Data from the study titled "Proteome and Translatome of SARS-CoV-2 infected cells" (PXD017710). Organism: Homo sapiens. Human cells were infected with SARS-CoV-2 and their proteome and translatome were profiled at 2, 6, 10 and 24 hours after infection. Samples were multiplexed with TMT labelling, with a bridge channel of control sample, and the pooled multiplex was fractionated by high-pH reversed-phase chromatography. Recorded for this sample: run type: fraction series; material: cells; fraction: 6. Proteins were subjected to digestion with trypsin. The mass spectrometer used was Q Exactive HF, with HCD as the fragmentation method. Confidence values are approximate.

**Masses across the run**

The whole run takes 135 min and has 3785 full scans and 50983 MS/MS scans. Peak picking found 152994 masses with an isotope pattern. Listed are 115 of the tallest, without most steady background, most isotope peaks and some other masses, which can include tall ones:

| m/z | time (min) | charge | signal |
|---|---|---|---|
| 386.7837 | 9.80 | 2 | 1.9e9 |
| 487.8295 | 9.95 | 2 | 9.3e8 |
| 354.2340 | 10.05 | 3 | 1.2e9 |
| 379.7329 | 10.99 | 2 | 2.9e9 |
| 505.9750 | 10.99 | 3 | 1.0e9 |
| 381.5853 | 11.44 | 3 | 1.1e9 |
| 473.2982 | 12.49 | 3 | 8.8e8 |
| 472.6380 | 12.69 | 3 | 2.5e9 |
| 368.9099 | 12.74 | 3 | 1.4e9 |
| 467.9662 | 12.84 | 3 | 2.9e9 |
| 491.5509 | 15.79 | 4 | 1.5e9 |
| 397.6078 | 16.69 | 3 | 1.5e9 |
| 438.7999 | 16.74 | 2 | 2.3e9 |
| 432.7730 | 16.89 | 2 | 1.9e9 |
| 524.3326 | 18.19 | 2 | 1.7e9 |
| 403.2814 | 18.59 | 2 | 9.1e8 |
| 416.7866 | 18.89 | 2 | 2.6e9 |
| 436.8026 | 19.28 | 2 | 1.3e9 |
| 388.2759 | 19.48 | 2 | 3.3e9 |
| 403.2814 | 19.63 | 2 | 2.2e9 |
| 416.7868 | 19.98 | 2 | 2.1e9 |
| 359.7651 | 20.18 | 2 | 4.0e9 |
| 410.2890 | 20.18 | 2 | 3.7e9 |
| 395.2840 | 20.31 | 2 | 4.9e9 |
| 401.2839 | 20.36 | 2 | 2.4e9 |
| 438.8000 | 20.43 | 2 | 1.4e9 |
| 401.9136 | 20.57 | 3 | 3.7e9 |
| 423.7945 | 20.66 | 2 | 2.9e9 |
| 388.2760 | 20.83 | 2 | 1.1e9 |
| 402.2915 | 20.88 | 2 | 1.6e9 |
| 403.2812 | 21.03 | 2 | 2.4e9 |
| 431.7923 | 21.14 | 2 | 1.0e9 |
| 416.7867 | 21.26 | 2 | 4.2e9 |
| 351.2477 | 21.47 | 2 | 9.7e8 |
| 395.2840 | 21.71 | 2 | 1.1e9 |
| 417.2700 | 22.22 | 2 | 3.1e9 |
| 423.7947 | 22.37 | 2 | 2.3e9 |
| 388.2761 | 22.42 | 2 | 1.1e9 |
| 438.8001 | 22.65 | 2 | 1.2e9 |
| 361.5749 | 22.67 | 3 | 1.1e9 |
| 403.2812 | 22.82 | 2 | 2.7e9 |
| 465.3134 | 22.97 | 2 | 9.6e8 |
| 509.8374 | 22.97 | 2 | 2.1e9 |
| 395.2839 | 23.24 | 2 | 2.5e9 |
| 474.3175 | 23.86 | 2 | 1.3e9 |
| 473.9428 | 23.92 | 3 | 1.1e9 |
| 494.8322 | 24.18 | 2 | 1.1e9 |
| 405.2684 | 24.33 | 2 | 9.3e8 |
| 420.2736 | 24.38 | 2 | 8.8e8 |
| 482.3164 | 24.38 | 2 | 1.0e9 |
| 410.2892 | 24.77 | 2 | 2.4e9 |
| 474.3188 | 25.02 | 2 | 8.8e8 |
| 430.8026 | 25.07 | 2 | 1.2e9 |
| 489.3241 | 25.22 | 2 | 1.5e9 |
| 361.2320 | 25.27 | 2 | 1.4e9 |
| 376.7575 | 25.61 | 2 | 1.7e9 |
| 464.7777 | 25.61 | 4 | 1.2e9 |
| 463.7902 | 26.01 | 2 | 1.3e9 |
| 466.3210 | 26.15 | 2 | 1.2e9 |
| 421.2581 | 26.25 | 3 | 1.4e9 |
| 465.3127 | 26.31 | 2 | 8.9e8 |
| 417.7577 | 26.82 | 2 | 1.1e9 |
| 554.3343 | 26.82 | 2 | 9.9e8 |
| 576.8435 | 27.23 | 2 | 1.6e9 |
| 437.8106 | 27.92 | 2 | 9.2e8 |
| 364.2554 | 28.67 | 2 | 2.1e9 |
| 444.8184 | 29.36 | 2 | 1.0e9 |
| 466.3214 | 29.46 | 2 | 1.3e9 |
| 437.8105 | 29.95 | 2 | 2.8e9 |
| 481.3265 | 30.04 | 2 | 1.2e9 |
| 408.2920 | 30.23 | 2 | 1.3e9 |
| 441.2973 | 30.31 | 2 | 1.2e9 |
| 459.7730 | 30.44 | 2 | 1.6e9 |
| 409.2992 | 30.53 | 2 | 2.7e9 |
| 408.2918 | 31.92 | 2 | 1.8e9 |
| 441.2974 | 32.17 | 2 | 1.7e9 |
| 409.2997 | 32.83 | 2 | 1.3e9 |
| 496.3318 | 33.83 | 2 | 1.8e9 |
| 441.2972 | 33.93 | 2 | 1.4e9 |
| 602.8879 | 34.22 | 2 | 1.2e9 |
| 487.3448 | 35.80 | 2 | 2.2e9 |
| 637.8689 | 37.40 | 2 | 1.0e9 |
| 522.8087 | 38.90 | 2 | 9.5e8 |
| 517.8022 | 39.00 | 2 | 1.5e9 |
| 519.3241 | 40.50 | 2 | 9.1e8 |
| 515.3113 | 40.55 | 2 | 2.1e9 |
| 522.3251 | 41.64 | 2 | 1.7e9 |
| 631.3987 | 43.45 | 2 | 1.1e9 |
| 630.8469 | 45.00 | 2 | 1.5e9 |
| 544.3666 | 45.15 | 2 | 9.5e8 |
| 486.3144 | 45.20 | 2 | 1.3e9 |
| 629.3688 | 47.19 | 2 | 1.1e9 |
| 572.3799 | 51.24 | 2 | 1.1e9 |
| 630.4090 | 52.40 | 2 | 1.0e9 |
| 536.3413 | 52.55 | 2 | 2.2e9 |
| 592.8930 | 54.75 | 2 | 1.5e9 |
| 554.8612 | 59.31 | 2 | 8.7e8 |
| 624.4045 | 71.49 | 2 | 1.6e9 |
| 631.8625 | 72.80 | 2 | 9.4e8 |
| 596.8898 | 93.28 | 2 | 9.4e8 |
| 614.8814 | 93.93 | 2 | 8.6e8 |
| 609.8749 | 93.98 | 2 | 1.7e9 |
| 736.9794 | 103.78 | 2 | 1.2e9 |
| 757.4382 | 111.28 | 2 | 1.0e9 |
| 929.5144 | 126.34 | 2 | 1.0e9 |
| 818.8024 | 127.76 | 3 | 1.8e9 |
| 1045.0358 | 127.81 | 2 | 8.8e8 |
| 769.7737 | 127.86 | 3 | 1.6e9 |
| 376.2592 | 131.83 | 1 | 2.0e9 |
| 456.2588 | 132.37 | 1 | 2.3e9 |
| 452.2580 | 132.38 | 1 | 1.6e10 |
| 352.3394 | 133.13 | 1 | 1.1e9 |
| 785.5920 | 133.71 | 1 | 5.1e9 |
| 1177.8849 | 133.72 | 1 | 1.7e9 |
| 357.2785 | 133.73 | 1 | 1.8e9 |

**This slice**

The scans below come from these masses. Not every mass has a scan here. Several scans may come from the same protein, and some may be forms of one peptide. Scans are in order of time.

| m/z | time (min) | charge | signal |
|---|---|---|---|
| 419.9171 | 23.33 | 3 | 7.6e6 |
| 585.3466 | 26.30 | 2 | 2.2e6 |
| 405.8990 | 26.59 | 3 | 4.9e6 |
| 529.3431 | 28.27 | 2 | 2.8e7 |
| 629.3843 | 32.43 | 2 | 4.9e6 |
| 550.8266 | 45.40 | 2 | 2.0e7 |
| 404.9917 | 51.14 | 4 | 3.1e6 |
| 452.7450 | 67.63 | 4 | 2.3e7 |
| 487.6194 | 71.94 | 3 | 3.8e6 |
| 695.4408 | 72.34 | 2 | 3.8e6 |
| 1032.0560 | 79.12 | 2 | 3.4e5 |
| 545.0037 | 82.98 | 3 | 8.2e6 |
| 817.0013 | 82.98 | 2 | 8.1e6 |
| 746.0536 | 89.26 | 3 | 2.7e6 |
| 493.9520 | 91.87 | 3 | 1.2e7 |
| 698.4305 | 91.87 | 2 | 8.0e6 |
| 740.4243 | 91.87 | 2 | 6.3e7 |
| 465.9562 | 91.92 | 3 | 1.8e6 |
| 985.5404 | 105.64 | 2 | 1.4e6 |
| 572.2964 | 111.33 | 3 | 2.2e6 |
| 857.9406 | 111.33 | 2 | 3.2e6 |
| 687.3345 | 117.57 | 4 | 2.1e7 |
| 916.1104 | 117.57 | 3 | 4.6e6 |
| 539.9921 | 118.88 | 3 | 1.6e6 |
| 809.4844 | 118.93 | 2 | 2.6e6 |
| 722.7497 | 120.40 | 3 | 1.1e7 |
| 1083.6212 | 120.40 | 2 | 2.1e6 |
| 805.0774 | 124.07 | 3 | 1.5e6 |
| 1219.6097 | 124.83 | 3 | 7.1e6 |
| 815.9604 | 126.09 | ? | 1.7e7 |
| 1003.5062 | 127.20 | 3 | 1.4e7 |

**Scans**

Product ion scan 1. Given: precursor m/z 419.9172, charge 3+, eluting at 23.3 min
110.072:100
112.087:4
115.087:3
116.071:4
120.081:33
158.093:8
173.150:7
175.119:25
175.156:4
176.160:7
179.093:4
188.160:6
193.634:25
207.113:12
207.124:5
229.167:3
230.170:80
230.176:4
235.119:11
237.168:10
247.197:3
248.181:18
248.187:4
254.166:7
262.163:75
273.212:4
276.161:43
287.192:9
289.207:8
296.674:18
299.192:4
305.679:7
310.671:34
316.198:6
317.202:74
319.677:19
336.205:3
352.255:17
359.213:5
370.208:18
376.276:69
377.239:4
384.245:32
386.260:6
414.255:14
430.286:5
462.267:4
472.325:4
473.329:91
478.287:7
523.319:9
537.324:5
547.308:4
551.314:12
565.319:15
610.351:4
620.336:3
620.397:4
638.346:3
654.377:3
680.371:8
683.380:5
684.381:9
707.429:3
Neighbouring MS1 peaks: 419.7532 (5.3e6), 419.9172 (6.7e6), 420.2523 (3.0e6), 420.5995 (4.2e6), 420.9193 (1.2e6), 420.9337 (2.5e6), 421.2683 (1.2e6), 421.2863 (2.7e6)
Leading candidate: (tmt)-SPHSFPK(tmt)
Confidence: 0.99
Identified fragments: H immonium at 110.07, F immonium at 120.08, internal PH-CO at 207.12, tag ion at 230.17, internal PH at 235.12, y2^2 at 237.17, b3^2 at 276.16, a1 at 289.21, b4-H2O^2 at 310.67, b1 at 317.20, b4^2 at 319.68, y1 at 376.28, a2 at 386.26, b2 at 414.26, y6-H2O^2 at 462.27, y2 at 473.33, a3 at 523.32, b3 at 551.31, a4 at 610.35, b4-H2O at 620.34, y3 at 620.40, b4 at 638.35, y4 at 707.43

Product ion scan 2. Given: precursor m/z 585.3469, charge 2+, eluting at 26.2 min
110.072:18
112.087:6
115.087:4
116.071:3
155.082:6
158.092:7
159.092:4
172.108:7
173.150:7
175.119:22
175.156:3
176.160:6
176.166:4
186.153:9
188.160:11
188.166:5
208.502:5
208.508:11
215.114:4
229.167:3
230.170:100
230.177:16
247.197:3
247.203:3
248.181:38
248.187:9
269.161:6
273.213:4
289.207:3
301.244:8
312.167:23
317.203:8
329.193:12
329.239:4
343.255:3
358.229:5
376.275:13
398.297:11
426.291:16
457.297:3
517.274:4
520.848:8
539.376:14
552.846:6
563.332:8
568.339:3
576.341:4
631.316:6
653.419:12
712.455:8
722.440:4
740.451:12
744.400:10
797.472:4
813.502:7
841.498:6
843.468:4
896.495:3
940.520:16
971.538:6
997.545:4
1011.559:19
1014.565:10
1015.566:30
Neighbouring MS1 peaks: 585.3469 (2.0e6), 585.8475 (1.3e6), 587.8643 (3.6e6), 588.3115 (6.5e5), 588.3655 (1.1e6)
Leading candidate: (tmt)-PVINSTPGR
Confidence: 0.99
Identified fragments: R-NH3 immonium at 112.09, y1-NH3 at 158.09, y1 at 175.12, y2-NH3 at 215.11, tag ion at 230.17, y3-NH3 at 312.17, y3 at 329.19, a2 at 398.30, b2 at 426.29, y5 at 517.27, b3 at 539.38, precursor-H2O^2 at 576.34, y6 at 631.32, b4 at 653.42, a5 at 712.46, b5-H2O at 722.44, b5 at 740.45, y7 at 744.40, a6 at 813.50, b6 at 841.50, y8 at 843.47

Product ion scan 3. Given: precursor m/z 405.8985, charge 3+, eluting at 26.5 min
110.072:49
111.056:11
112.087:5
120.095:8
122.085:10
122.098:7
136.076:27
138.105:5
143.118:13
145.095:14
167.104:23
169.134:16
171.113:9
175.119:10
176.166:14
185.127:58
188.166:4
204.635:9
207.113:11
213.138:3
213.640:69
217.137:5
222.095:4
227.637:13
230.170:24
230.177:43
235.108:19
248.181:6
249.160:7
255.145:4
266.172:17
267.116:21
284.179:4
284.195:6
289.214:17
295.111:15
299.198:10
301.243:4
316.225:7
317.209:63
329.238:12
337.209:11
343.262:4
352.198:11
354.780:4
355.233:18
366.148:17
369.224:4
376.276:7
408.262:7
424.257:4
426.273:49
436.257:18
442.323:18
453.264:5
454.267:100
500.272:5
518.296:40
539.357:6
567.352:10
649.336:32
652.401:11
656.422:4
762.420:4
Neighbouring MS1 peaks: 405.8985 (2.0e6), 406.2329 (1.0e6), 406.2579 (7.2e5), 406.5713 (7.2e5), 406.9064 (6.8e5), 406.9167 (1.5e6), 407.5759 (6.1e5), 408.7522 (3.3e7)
Leading candidate: (tmt)-SHLFAQQR
Confidence: 0.65
Runners-up: something unlisted (0.35)
Identified fragments: H immonium at 110.07, R-NH3 immonium at 112.09, y1 at 175.12, b2^2 at 227.64, tag ion at 230.17, b3^2 at 284.18, a1 at 289.21, b1 at 317.21, a2 at 426.27, b2-H2O at 436.26, b2 at 454.27, a3 at 539.36, b3 at 567.35, y5 at 649.34, y6 at 762.42

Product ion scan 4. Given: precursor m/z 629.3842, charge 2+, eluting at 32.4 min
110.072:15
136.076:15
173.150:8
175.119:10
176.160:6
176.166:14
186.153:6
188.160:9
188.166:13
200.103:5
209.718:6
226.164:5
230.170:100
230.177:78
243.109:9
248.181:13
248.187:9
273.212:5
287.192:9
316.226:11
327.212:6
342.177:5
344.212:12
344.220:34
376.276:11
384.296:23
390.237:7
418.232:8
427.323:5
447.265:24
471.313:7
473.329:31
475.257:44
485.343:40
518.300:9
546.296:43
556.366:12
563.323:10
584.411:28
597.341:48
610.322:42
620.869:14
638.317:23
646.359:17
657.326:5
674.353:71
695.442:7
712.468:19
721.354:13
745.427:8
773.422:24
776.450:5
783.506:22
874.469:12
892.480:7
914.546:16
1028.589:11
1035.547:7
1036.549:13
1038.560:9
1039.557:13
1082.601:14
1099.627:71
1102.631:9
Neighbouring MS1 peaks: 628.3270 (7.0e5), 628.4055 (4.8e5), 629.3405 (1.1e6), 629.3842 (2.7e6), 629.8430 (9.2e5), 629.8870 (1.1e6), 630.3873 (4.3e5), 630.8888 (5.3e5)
Leading candidate: unknown

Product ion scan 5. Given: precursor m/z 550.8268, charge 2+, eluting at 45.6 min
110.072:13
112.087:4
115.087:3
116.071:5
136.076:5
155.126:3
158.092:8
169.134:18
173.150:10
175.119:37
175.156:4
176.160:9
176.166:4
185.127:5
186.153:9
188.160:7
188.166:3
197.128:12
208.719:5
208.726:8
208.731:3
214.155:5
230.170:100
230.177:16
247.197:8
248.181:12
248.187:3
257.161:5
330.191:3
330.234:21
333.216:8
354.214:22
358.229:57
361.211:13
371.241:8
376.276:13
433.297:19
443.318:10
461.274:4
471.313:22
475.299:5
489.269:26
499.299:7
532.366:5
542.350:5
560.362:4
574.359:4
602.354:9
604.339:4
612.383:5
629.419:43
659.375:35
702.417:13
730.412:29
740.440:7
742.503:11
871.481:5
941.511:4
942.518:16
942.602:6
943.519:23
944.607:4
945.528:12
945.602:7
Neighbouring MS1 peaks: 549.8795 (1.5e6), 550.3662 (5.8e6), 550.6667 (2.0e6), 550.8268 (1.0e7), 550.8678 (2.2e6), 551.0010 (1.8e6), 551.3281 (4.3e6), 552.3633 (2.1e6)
Leading candidate: (tmt)-MQIGAPVR
Confidence: 0.99
Identified fragments: R-NH3 immonium at 112.09, y1-NH3 at 158.09, y1 at 175.12, tag ion at 230.17, y2-NH3 at 257.16, a1 at 333.22, y3-NH3 at 354.21, b1 at 361.21, y3 at 371.24, a2 at 461.27, b2 at 489.27, y5 at 499.30, a3 at 574.36, b3 at 602.35, y6 at 612.38, b4 at 659.38, a5 at 702.42, b5 at 730.41, y7 at 740.44

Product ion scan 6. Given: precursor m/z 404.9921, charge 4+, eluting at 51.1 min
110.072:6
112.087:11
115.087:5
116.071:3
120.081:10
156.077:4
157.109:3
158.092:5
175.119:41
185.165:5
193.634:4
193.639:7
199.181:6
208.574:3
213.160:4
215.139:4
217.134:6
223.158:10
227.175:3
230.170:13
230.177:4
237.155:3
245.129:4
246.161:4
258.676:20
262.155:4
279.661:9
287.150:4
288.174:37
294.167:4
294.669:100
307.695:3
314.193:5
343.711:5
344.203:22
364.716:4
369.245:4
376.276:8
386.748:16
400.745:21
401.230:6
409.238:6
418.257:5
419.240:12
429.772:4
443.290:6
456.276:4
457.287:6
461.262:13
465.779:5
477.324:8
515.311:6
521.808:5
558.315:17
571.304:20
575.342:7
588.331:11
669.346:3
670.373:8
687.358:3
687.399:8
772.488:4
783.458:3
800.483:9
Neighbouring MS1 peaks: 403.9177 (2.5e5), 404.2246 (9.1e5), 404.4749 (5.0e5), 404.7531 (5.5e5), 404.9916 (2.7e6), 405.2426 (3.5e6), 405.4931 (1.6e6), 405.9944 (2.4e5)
Leading candidate: (tmt)-RSDVLLEPFRR
Confidence: 0.99
Identified fragments: R-NH3 immonium at 112.09, F immonium at 120.08, y1-H2O at 157.11, y1-NH3 at 158.09, y1 at 175.12, internal VL-CO at 185.17, b1^2 at 193.64, internal LL-CO at 199.18, internal VL at 213.16, internal PF-CO at 217.13, internal LL at 227.18, tag ion at 230.17, b2^2 at 237.16, internal PF at 245.13, y4-NH3^2 at 279.66, y4^2 at 288.17, b3^2 at 294.67, y2-NH3 at 314.19, b4^2 at 344.20, b5^2 at 400.75, internal PFR at 401.23, y6^2 at 409.24, b2-NH3 at 456.28, b6^2 at 457.29, y3-NH3 at 461.26, y7^2 at 465.78, y8^2 at 515.31, b7^2 at 521.81, y4-NH3 at 558.32, b3-NH3 at 571.30, y4 at 575.34, b3 at 588.33, b4-NH3 at 670.37, y5-NH3 at 687.36, b4 at 687.40, a5 at 772.49, b5-NH3 at 783.46, b5 at 800.48

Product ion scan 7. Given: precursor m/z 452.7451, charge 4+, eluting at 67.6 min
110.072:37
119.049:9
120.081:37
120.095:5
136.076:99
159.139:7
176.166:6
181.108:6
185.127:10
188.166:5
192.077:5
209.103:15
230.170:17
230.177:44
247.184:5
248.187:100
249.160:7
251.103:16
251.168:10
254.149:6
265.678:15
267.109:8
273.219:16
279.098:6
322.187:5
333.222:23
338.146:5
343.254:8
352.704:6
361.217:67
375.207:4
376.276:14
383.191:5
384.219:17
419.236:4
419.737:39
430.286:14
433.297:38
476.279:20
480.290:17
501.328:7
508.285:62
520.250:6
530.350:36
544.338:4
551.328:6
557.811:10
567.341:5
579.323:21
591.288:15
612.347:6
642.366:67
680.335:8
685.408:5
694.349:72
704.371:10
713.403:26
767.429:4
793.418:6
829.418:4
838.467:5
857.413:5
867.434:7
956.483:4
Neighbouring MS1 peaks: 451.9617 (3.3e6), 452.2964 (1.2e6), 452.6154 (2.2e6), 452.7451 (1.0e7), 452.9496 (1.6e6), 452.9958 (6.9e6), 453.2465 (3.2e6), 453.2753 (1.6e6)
Leading candidate: unassigned

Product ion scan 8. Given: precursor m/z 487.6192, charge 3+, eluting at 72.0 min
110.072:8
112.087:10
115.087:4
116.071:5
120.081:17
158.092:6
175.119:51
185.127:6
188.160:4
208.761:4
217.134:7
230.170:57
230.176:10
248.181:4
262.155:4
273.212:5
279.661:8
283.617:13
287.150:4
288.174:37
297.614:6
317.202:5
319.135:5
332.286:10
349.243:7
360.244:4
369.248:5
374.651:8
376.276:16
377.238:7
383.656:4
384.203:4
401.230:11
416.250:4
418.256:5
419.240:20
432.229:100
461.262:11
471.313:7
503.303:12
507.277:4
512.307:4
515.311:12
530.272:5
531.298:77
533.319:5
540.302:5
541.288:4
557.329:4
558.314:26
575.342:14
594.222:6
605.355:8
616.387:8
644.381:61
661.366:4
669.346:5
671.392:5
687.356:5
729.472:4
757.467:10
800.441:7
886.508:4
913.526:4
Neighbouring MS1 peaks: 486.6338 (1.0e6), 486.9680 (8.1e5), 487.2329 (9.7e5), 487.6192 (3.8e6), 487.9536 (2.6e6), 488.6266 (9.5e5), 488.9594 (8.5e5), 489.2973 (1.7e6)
Against scan 6, this peptide measures about 156.10 Da lighter. Recurring here: that scan's y1, y4, y4^2 and y8^2. Moved by the same mass: that scan's b3 to 432.23 (b2 here), b4 to 531.30 (b3 here), b5 to 644.38 (b4 here).
Leading candidate: (tmt)-SDVLLEPFRR
Confidence: 0.99
Identified fragments: R-NH3 immonium at 112.09, F immonium at 120.08, y1-NH3 at 158.09, y1 at 175.12, tag ion at 230.17, y4-NH3^2 at 279.66, y4^2 at 288.17, b1 at 317.20, internal PFR at 401.23, b2 at 432.23, y3-NH3 at 461.26, a3 at 503.30, y8^2 at 515.31, internal EPFR at 530.27, b3 at 531.30, y4-H2O at 557.33, y4-NH3 at 558.31, y4 at 575.34, a4 at 616.39, b4 at 644.38, y5-NH3 at 687.36, a5 at 729.47, b5 at 757.47, y6-NH3 at 800.44, b6 at 886.51, y7-NH3 at 913.53

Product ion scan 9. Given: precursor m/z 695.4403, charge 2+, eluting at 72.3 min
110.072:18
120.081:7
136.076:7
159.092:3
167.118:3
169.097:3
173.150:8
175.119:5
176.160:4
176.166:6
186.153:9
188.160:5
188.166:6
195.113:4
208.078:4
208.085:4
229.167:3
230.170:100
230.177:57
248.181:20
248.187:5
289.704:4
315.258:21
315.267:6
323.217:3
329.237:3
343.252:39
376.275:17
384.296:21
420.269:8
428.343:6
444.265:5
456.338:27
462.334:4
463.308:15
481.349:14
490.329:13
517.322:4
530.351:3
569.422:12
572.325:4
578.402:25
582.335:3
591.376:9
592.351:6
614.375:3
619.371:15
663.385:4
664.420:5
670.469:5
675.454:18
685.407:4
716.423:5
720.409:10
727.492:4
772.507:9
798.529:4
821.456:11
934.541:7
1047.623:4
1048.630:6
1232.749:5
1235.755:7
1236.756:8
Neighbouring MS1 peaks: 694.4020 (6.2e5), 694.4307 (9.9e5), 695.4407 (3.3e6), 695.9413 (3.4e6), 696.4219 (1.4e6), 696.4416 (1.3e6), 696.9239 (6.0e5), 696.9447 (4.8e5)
Leading candidate: (tmt)-LILTGAESK(tmt)
Confidence: 0.99
Identified fragments: tag ion at 230.17, a1 at 315.26, b1 at 343.25, y1 at 376.28, a2 at 428.34, b2 at 456.34, y2 at 463.31, b3 at 569.42, y3 at 592.35, y4 at 663.39, b4 at 670.47, y5 at 720.41, b5 at 727.49, b6 at 798.53, y6 at 821.46, y7 at 934.54, y8 at 1047.62

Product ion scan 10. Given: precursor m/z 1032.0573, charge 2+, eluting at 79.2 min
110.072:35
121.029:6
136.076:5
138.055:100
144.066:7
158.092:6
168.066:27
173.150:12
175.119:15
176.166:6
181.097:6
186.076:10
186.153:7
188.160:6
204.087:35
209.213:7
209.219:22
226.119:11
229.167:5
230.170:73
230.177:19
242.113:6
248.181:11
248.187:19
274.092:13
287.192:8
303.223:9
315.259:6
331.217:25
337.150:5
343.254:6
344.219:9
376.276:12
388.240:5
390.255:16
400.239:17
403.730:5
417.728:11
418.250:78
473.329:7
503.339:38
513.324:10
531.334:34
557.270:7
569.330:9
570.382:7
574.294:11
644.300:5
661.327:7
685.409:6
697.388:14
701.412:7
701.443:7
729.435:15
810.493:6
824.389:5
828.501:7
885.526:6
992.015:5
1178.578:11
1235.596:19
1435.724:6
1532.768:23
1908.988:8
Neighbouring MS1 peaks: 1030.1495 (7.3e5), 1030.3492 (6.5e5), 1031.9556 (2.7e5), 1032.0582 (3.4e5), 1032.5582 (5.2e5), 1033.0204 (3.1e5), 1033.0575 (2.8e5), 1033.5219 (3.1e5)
Leading candidate: (tmt)-TSLPTVGPSGLYSPSTNR
Confidence: 0.99
Identified fragments: Y immonium at 136.08, y1-NH3 at 158.09, y1 at 175.12, tag ion at 230.17, internal GPS at 242.11, a1 at 303.22, b1 at 331.22, a2 at 390.26, b2-H2O at 400.24, b2 at 418.25, a3 at 503.34, b3-H2O at 513.32, b3 at 531.33, y5-NH3 at 557.27, y5 at 574.29, y6-NH3 at 644.30, y6 at 661.33, a5 at 701.44, b5 at 729.44, b6-H2O at 810.49, y7 at 824.39, b6 at 828.50, b7 at 885.53, y11 at 1178.58, y12 at 1235.60, y14 at 1435.72, y15 at 1532.77

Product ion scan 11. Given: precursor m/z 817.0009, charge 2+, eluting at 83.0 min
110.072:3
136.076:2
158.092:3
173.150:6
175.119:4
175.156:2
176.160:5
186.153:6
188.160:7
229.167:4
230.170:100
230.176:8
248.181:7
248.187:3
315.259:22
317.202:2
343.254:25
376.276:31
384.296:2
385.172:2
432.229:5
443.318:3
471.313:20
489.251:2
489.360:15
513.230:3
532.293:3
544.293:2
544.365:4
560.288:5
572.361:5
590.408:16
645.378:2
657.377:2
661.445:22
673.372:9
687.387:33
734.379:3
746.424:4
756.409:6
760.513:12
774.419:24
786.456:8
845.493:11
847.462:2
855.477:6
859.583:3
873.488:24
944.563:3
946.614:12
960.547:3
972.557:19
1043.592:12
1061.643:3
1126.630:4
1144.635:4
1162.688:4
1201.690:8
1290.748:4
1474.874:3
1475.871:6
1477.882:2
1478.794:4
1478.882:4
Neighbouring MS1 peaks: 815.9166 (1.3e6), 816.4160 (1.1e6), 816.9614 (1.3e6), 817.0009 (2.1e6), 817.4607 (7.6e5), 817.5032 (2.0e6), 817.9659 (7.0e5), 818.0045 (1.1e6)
Leading candidate: (tmt)-IQTDSVVATLK(tmt)
Confidence: 0.99
Identified fragments: tag ion at 230.17, a1 at 315.26, b1 at 343.25, y1 at 376.28, a2 at 443.32, b2 at 471.31, y2 at 489.36, a3 at 544.37, b3 at 572.36, y3 at 590.41, y4 at 661.45, b4 at 687.39, a5 at 746.42, b5-H2O at 756.41, y5 at 760.51, b5 at 774.42, a6 at 845.49, b6-H2O at 855.48, y6 at 859.58, b6 at 873.49, a7 at 944.56, y7 at 946.61, b7 at 972.56, b8 at 1043.59, y8 at 1061.64, b9-H2O at 1126.63, b9 at 1144.64, y9 at 1162.69, y10 at 1290.75

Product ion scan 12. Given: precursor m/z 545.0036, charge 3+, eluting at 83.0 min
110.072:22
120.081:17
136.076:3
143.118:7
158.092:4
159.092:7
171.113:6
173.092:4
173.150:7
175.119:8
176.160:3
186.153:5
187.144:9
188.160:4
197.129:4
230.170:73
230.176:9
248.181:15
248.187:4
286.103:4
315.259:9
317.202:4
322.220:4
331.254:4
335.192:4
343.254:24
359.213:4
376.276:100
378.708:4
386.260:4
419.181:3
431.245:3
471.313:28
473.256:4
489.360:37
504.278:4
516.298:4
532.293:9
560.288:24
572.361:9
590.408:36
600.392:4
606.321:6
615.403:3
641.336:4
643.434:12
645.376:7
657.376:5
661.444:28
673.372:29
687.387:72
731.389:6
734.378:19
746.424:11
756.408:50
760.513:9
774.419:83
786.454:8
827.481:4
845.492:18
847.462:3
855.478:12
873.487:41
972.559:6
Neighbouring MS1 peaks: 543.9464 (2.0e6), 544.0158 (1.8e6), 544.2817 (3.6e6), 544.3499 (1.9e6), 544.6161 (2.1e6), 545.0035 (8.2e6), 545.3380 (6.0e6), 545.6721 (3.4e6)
Same neutral mass as scan 11, in a different charge state and at about the same time. Shared peaks include that scan's b5, b6, b7, y1, y2, y3, y4 and y5.
Leading candidate: (tmt)-IQTDSVVATLK(tmt)
Confidence: 0.99
Identified fragments: internal VA-CO at 143.12, internal VA at 171.11, internal AT at 173.09, tag ion at 230.17, a1 at 315.26, y4-H2O^2 at 322.22, b1 at 343.25, y1 at 376.28, b2 at 471.31, y2 at 489.36, b3 at 572.36, y3 at 590.41, y4-H2O at 643.43, y4 at 661.44, b4 at 687.39, a5 at 746.42, b5-H2O at 756.41, y5 at 760.51, b5 at 774.42, a6 at 845.49, b6-H2O at 855.48, b6 at 873.49, b7 at 972.56

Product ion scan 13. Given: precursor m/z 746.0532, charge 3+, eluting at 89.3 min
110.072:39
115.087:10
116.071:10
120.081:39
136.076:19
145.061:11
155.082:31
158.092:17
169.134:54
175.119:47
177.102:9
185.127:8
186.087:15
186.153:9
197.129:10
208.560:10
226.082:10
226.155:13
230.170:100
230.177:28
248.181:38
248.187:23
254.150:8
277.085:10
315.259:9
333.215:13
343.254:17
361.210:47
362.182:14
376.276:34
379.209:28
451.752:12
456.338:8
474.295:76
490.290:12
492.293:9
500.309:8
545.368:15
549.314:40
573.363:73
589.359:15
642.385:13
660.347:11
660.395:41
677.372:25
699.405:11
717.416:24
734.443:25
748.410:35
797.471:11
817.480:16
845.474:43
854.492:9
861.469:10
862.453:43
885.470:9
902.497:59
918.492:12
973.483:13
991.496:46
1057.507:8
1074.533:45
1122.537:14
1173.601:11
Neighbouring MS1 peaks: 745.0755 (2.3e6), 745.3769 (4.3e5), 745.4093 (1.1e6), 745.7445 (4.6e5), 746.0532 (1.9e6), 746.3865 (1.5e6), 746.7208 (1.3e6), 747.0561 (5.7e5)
Leading candidate: (tmt)-MLVSGQGPVM(ox)ENAQGLGFR
Confidence: 0.98
Identified fragments: F immonium at 120.08, internal SG at 145.06, internal GP at 155.08, y1-NH3 at 158.09, internal PV-CO at 169.13, y1 at 175.12, internal GQ at 186.09, internal PV at 197.13, tag ion at 230.17, internal GPV at 254.15, internal M(ox)E at 277.09, a1 at 333.22, b1 at 361.21, y3-NH3 at 362.18, y3 at 379.21, b2 at 474.30, y4 at 492.29, a3 at 545.37, y5 at 549.31, b3 at 573.36, b4-H2O at 642.39, y6-NH3 at 660.35, b4 at 660.40, y6 at 677.37, b5-H2O at 699.41, b5 at 717.42, y7 at 748.41, a6 at 817.48, b6 at 845.47, y8 at 862.45, b7-NH3 at 885.47, b7 at 902.50, y9-H2O at 973.48, y9 at 991.50, y10-CH4SO at 1074.53, y11-CH4SO at 1173.60

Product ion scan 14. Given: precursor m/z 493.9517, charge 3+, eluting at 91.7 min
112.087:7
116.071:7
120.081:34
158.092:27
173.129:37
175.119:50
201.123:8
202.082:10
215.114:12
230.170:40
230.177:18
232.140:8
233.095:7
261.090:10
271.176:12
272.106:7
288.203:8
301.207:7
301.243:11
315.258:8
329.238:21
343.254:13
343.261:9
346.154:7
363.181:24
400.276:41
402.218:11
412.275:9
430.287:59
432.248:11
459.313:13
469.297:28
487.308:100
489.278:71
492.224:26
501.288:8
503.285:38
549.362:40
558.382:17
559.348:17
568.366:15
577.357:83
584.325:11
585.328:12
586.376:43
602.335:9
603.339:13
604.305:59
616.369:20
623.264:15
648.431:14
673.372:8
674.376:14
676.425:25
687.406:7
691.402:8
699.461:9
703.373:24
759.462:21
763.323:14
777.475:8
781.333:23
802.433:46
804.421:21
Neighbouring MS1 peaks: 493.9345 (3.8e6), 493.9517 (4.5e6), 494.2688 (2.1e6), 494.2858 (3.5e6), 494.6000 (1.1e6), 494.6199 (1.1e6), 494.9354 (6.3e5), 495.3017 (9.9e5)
Leading candidate: (tmt)-LSFVTVDSNLR
Confidence: 0.99
Identified fragments: R-NH3 immonium at 112.09, F immonium at 120.08, y1-NH3 at 158.09, internal VT-CO at 173.13, y1 at 175.12, internal VT at 201.12, internal SN at 202.08, tag ion at 230.17, y2-NH3 at 271.18, y2 at 288.20, a1 at 315.26, b1 at 343.25, b2-H2O at 412.28, b2 at 430.29, y4 at 489.28, a3 at 549.36, b3-H2O at 559.35, b3 at 577.36, y5 at 604.31, a4 at 648.43, b4 at 676.43, y6 at 703.37, b5-H2O at 759.46, b5 at 777.48, y7 at 804.42
Likely also present: (tmt)-VASVLGTMEMGR (3+, m/z 493.93): y2 at 232.14, y3 at 363.18, b2 at 400.28, b3 at 487.31, y4 at 492.22, b4 at 586.38, y5 at 623.26, b5 at 699.46, y7 at 781.33

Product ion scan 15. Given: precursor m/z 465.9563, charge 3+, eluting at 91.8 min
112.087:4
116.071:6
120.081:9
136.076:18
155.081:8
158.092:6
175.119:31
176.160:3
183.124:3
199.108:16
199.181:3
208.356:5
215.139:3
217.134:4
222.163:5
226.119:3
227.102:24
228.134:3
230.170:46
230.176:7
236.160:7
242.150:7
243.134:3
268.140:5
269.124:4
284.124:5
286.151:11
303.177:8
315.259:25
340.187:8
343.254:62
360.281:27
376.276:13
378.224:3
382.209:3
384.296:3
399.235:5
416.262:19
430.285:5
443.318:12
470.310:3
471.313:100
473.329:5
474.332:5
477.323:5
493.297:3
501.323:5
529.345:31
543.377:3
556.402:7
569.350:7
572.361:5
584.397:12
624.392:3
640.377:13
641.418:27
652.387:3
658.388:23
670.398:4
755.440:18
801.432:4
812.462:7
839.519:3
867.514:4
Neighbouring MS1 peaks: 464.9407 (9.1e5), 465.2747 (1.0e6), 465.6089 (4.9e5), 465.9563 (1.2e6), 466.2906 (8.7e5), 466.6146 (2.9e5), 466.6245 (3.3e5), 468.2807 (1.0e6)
Leading candidate: (tmt)-LQLGPEILQR
Confidence: 0.99
Identified fragments: R-NH3 immonium at 112.09, internal GP at 155.08, y1-NH3 at 158.09, y1 at 175.12, internal PE-CO at 199.11, internal EI-CO at 215.14, internal PE at 227.10, tag ion at 230.17, internal QL at 242.15, internal EI at 243.13, internal GPE at 284.12, y2-NH3 at 286.15, y2 at 303.18, a1 at 315.26, internal PEI at 340.19, b1 at 343.25, y6^2 at 378.22, y3-NH3 at 399.24, y3 at 416.26, a2 at 443.32, b2 at 471.31, y4 at 529.35, a3 at 556.40, b3 at 584.40, b4-NH3 at 624.39, y5-H2O at 640.38, b4 at 641.42, y5 at 658.39, y6 at 755.44, y7 at 812.46, a6 at 839.52, b6 at 867.51

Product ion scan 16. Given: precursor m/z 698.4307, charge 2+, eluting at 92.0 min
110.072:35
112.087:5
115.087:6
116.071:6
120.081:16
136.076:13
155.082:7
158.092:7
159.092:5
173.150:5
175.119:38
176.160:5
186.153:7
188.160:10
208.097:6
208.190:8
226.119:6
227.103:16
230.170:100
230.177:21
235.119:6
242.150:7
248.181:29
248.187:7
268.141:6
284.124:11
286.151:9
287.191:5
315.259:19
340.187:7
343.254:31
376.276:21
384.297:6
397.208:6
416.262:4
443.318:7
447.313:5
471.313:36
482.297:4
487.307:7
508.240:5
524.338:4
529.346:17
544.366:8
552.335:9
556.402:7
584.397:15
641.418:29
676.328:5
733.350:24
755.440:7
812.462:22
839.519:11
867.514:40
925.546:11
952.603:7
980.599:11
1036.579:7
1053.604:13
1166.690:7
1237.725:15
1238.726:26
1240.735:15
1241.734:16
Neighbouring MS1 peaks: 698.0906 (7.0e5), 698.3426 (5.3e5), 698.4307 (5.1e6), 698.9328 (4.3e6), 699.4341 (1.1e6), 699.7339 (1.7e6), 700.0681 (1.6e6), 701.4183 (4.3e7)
Same neutral mass as scan 15, at another charge and at about the same time. Shared peaks include that scan's b3, b4, b6, y1, y3, y4, y6 and y7.
Leading candidate: (tmt)-LQLGPEILQR
Confidence: 0.99
Identified fragments: R-NH3 immonium at 112.09, y1-NH3 at 158.09, y1 at 175.12, tag ion at 230.17, internal GPE at 284.12, y2-NH3 at 286.15, a1 at 315.26, internal PEI at 340.19, b1 at 343.25, internal LGPE at 397.21, y3 at 416.26, a2 at 443.32, b2 at 471.31, y4 at 529.35, a3 at 556.40, b3 at 584.40, b4 at 641.42, y6 at 755.44, y7 at 812.46, a6 at 839.52, b6 at 867.51, y8 at 925.55, a7 at 952.60, b7 at 980.60, y9-NH3 at 1036.58, y9 at 1053.60

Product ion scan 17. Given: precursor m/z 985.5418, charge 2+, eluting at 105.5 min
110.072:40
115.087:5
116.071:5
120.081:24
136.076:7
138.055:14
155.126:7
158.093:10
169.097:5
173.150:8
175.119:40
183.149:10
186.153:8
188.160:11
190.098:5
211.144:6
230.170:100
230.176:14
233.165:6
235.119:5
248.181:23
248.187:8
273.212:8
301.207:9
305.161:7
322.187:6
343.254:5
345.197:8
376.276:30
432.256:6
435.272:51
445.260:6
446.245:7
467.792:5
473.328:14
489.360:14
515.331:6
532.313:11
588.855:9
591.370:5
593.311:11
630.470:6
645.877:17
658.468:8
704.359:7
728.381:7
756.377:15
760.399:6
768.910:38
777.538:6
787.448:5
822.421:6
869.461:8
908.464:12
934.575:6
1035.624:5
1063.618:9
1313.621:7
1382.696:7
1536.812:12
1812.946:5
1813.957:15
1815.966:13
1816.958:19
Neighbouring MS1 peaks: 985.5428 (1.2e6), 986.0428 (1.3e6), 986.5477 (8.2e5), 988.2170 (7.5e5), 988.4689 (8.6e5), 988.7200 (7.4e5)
Leading candidate: (tmt)-DTFYIFNHVDIK(tmt)
Confidence: 0.99
Identified fragments: H immonium at 110.07, F immonium at 120.08, Y immonium at 136.08, tag ion at 230.17, b1 at 345.20, y1 at 376.28, b2 at 446.25, y2 at 489.36, b3 at 593.31, a4 at 728.38, b4 at 756.38, b5 at 869.46
Likely also present: (tmt)-AK(tmt)FEELNMDLFR (2+, m/z 986.04): y1 at 175.12, y2 at 322.19, y3 at 435.27, b2 at 658.47, y7 at 908.46, b4 at 934.58, b5 at 1063.62, y10 at 1313.62, b9 at 1536.81

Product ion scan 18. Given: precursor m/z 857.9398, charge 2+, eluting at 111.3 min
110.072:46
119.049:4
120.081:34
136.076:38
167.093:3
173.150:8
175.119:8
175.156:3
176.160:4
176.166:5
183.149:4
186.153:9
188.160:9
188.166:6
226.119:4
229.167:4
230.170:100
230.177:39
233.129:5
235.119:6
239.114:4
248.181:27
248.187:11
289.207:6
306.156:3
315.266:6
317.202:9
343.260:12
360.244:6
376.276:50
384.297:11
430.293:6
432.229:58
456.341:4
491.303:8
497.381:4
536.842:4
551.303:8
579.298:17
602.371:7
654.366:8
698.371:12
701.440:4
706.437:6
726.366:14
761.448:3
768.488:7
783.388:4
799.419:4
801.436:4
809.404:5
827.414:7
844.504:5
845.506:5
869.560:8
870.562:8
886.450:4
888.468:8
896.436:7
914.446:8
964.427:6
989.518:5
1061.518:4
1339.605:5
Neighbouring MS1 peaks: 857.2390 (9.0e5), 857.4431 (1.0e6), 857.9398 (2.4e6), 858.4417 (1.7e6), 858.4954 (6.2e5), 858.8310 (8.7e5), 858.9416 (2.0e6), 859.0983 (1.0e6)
Leading candidate: (tmt)-SDFFTSFYDK(tmt)
Confidence: 0.99
Identified fragments: F immonium at 120.08, Y immonium at 136.08, tag ion at 230.17, a1 at 289.21, b1 at 317.20, y1 at 376.28, b2 at 432.23, y2 at 491.30, a3 at 551.30, b3 at 579.30, y3 at 654.37, a4 at 698.37, b4 at 726.37, a5 at 799.42, y4 at 801.44, b5-H2O at 809.40, b5 at 827.41, a6 at 886.45, y5 at 888.47, b6-H2O at 896.44, b6 at 914.45, y6 at 989.52, b7 at 1061.52, b9 at 1339.61

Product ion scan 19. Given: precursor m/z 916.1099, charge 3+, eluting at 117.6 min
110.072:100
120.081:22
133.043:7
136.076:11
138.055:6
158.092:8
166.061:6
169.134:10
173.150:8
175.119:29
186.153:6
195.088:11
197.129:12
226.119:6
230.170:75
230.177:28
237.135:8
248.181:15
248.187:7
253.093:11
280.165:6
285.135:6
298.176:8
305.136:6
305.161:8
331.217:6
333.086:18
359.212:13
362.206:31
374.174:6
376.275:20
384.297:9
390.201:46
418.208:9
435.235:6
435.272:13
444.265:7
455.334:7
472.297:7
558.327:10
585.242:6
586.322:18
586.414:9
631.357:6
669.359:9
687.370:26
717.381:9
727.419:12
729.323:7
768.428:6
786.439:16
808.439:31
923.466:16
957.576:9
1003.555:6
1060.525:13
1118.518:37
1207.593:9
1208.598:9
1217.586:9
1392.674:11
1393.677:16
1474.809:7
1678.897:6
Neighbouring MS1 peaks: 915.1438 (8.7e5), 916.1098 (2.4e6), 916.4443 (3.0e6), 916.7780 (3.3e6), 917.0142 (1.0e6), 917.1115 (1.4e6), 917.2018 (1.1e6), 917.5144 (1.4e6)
Leading candidate: (tmt)-C(cam)PVTVC(cam)GDVHGQFHDLMELFR
Confidence: 0.99
Identified fragments: H immonium at 110.07, F immonium at 120.08, C(cam) immonium at 133.04, y1-NH3 at 158.09, internal PV-CO at 169.13, y1 at 175.12, internal HG at 195.09, internal PV at 197.13, tag ion at 230.17, internal VH at 237.14, internal HD at 253.09, internal PVT-H2O at 280.17, internal FH at 285.14, internal PVT at 298.18, y2-NH3 at 305.16, internal C(cam)GD at 333.09, a1 at 362.21, internal LME at 374.17, b1 at 390.20, y3 at 435.27, a3 at 558.33, b3 at 586.32, b4-H2O at 669.36, b4 at 687.37, b5-H2O at 768.43, b5 at 786.44, y6 at 808.44, y7 at 923.47, y8 at 1060.53, b8 at 1118.52, y9 at 1207.59, y9 isotope at 1208.60, b9 at 1217.59, y11 at 1392.67, y11 isotope at 1393.68

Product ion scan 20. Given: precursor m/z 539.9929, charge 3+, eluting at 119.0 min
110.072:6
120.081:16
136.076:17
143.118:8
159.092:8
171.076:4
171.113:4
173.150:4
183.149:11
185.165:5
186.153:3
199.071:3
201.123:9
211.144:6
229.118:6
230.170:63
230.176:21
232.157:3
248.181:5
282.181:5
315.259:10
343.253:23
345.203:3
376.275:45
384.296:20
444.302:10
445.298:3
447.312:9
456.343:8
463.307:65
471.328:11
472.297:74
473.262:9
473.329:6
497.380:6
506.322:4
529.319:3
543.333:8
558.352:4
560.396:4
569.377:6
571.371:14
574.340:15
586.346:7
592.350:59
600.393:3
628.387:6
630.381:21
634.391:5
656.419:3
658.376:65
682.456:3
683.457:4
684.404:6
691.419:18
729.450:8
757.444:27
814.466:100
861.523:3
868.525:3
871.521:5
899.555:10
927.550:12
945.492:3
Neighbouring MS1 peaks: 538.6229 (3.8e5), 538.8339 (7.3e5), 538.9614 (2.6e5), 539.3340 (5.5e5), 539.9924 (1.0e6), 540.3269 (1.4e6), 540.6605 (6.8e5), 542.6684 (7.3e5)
Leading candidate: (tmt)-LEWVGLVESK(tmt)
Confidence: 0.99
Identified fragments: internal GL-CO at 143.12, W immonium at 159.09, internal GL at 171.11, internal VE-CO at 201.12, internal VE at 229.12, tag ion at 230.17, y2^2 at 232.16, a1 at 315.26, b1 at 343.25, y1 at 376.28, a2 at 444.30, y2-H2O at 445.30, y2 at 463.31, b2 at 472.30, y3-H2O at 574.34, y3 at 592.35, a3 at 630.38, b3 at 658.38, y4 at 691.42, a4 at 729.45, b4 at 757.44, b5 at 814.47, y6 at 861.52, a6 at 899.56, b6 at 927.55

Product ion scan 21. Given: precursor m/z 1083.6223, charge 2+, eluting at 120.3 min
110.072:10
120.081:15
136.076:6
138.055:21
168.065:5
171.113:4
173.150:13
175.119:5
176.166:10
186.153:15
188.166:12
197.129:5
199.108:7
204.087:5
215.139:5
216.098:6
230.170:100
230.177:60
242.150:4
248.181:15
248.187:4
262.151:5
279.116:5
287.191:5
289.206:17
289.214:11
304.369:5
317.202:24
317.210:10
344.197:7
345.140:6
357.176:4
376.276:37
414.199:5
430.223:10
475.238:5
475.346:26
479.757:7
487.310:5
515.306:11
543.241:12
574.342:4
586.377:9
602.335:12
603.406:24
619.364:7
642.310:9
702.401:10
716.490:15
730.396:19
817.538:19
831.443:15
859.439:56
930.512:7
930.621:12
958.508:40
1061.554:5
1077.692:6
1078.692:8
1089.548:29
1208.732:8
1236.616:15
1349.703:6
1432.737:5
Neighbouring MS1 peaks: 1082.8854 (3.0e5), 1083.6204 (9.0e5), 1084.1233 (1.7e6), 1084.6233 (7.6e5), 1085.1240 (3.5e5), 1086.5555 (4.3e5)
Leading candidate: (tmt)-SPTSQEVMFLTIQVK(tmt)
Confidence: 0.99
Identified fragments: F immonium at 120.08, internal PT-CO at 171.11, internal LT-H2O at 197.13, internal PT at 199.11, internal LT at 215.14, internal SQ at 216.10, tag ion at 230.17, internal IQ at 242.15, internal MF at 279.12, a1 at 289.21, b1 at 317.20, internal SQE at 345.14, internal QEV at 357.18, y1 at 376.28, internal PTSQ at 414.20, y2 at 475.35, a3 at 487.31, b3 at 515.31, internal PTSQE at 543.24, a4 at 574.34, y3-NH3 at 586.38, b4 at 602.34, y3 at 603.41, internal PTSQEV at 642.31, a5 at 702.40, y4 at 716.49, b5 at 730.40, y5 at 817.54, a6 at 831.44, b6 at 859.44, a7 at 930.51, y6 at 930.62, b7 at 958.51, a8 at 1061.55, y7 at 1077.69, y7 isotope at 1078.69, b8 at 1089.55, y8 at 1208.73, b9 at 1236.62, b10 at 1349.70, b11-H2O at 1432.74

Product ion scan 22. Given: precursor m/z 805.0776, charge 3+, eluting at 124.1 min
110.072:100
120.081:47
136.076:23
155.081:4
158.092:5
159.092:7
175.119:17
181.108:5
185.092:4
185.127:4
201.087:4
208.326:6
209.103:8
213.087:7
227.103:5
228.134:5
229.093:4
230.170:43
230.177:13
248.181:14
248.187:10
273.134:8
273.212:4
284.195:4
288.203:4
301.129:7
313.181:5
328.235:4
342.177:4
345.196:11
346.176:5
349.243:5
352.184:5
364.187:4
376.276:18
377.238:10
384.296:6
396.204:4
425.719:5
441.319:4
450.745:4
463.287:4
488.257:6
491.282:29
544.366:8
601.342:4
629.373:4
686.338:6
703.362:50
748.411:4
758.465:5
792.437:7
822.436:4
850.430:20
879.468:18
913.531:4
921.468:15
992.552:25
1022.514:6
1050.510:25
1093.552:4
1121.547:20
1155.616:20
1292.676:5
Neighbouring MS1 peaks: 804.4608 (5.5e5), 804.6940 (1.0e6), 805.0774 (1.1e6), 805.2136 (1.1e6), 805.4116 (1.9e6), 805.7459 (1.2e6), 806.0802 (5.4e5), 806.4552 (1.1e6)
Leading candidate: (tmt)-FNPDFAEAHYLSYLNNLR
Confidence: 0.99
Identified fragments: H immonium at 110.07, F immonium at 120.08, Y immonium at 136.08, y1-NH3 at 158.09, y1 at 175.12, internal AH-CO at 181.11, internal PD-CO at 185.09, internal AE at 201.09, internal AH at 209.10, internal PD at 213.09, internal LN at 228.13, internal NN at 229.09, tag ion at 230.17, internal HY-CO at 273.13, y2 at 288.20, internal HY at 301.13, internal LNN at 342.18, internal YLS-H2O at 346.18, a1 at 349.24, internal YLS at 364.19, b1 at 377.24, a2 at 463.29, b2 at 491.28, y5 at 629.37, b4-NH3 at 686.34, b4 at 703.36, y6 at 792.44, a5 at 822.44, b5 at 850.43, y7 at 879.47, b6 at 921.47, y8 at 992.55, a7 at 1022.51, b7 at 1050.51, a8 at 1093.55, b8 at 1121.55, y9 at 1155.62, y10 at 1292.68

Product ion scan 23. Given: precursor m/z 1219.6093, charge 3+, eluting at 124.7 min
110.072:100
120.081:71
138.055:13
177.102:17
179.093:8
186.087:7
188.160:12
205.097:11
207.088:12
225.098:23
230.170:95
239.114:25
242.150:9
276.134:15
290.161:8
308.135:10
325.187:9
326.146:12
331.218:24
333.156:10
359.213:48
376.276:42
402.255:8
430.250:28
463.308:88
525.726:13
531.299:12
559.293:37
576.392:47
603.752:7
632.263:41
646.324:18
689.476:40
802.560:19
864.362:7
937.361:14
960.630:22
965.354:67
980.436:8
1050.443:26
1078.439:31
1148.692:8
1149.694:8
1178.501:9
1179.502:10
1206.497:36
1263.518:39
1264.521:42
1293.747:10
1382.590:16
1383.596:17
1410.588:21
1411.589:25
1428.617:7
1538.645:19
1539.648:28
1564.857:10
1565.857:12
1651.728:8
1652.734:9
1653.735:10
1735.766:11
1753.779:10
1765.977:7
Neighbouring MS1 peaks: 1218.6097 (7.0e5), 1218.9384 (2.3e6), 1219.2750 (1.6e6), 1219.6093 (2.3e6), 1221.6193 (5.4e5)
Leading candidate: (tmt)-SESC(cam)DC(cam)LQGFQLTHSLGGGTGSGMGTLLISK(tmt)
Confidence: 0.90
Identified fragments: H immonium at 110.07, F immonium at 120.08, tag ion at 230.17, internal THS-H2O at 308.14, internal THS at 326.15, internal QGF at 333.16, y1 at 376.28, y2 at 463.31, y3 at 576.39, y4 at 689.48, y5 at 802.56, y7 at 960.63, y9 at 1148.69, y9 isotope at 1149.69, y15 at 1564.86, y15 isotope at 1565.86

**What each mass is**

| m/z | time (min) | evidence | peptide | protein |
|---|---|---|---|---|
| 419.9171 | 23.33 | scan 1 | (tmt)-SPHSFPK(tmt) | GALNT3 |
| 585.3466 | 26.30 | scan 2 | (tmt)-PVINSTPGR | CDC5L |
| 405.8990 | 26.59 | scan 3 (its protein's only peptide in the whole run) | (tmt)-SHLFAQQR (uncertain) | ZNF175, if the peptide is right (rests on one peptide) |
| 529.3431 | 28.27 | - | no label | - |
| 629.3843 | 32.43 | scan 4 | no label | - |
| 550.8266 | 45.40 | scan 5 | (tmt)-MQIGAPVR | GALNT3 |
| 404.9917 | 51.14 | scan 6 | (tmt)-RSDVLLEPFRR | AMACR |
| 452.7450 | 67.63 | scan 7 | no label | - |
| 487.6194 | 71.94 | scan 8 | (tmt)-SDVLLEPFRR | AMACR |
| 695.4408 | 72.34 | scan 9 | (tmt)-LILTGAESK(tmt) | ANAPC5 |
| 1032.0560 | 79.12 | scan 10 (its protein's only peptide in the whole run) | (tmt)-TSLPTVGPSGLYSPSTNR | ATF7IP (rests on one peptide) |
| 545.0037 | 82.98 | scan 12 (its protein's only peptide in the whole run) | (tmt)-IQTDSVVATLK(tmt) | HMBS (rests on one peptide) |
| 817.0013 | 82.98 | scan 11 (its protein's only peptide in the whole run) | (tmt)-IQTDSVVATLK(tmt) | HMBS (rests on one peptide) |
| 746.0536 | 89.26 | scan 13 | (tmt)-MLVSGQGPVM(ox)ENAQGLGFR | HDHD5 |
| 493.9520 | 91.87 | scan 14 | (tmt)-LSFVTVDSNLR | A2M of Bos taurus, a contaminant |
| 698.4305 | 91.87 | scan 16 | (tmt)-LQLGPEILQR | AMACR |
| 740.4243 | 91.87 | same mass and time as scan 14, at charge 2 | (tmt)-LSFVTVDSNLR | A2M of Bos taurus, a contaminant |
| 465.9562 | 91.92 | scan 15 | (tmt)-LQLGPEILQR | AMACR |
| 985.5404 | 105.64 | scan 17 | (tmt)-DTFYIFNHVDIK(tmt) | TM9SF2 |
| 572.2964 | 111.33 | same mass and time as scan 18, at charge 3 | (tmt)-SDFFTSFYDK(tmt) | PAPOLA |
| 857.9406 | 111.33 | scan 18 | (tmt)-SDFFTSFYDK(tmt) | PAPOLA |
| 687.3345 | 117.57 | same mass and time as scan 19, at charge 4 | (tmt)-C(cam)PVTVC(cam)GDVHGQFHDLMELFR | PPP2CA (or a close relative) |
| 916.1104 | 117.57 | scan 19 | (tmt)-C(cam)PVTVC(cam)GDVHGQFHDLMELFR | PPP2CA (or a close relative) |
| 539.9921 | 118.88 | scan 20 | (tmt)-LEWVGLVESK(tmt) | PAPOLA (or a close relative) |
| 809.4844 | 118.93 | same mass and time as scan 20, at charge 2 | (tmt)-LEWVGLVESK(tmt) | PAPOLA (or a close relative) |
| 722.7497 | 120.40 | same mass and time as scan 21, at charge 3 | (tmt)-SPTSQEVMFLTIQVK(tmt) | A2M of Bos taurus, a contaminant |
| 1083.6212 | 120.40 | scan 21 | (tmt)-SPTSQEVMFLTIQVK(tmt) | A2M of Bos taurus, a contaminant |
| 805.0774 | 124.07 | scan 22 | (tmt)-FNPDFAEAHYLSYLNNLR | ANAPC5 |
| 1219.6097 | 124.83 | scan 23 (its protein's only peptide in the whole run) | (tmt)-SESC(cam)DC(cam)LQGFQLTHSLGGGTGSGMGTLLISK(tmt) | TUBB2A (or a close relative) (rests on one peptide) |
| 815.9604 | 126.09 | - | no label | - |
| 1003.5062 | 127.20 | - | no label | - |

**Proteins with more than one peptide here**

- Scans 1 and 5: 2 peptides of Polypeptide N-acetylgalactosaminyltransferase 3 (GALNT3, Q14435). These scans cover residues 80-87 and 421-427 of its 633 residues.
- Scans 6, 8, 15 and 16: 3 peptides of Alpha-methylacyl-CoA racemase (AMACR, Q9UHK6). These scans cover residues 72-82 and 88-97 of its 382 residues.
- Scans 9 and 22: 2 peptides of Anaphase-promoting complex subunit 5 (ANAPC5, Q9UJX4). These scans cover residues 246-263 and 281-289 of its 755 residues.
- Scans 14 and 21: 2 peptides of Alpha-2-macroglobulin (A2M, Q7SIH1, Bos taurus), a common contaminant. These scans cover residues 94-108 and 350-360 of its 1510 residues.
- Scans 18 and 20: 2 peptides of Poly(A) polymerase alpha (PAPOLA, P51003). These scans cover residues 127-136 and 388-397 of its 745 residues. 1 of the peptides could also come from a close relative.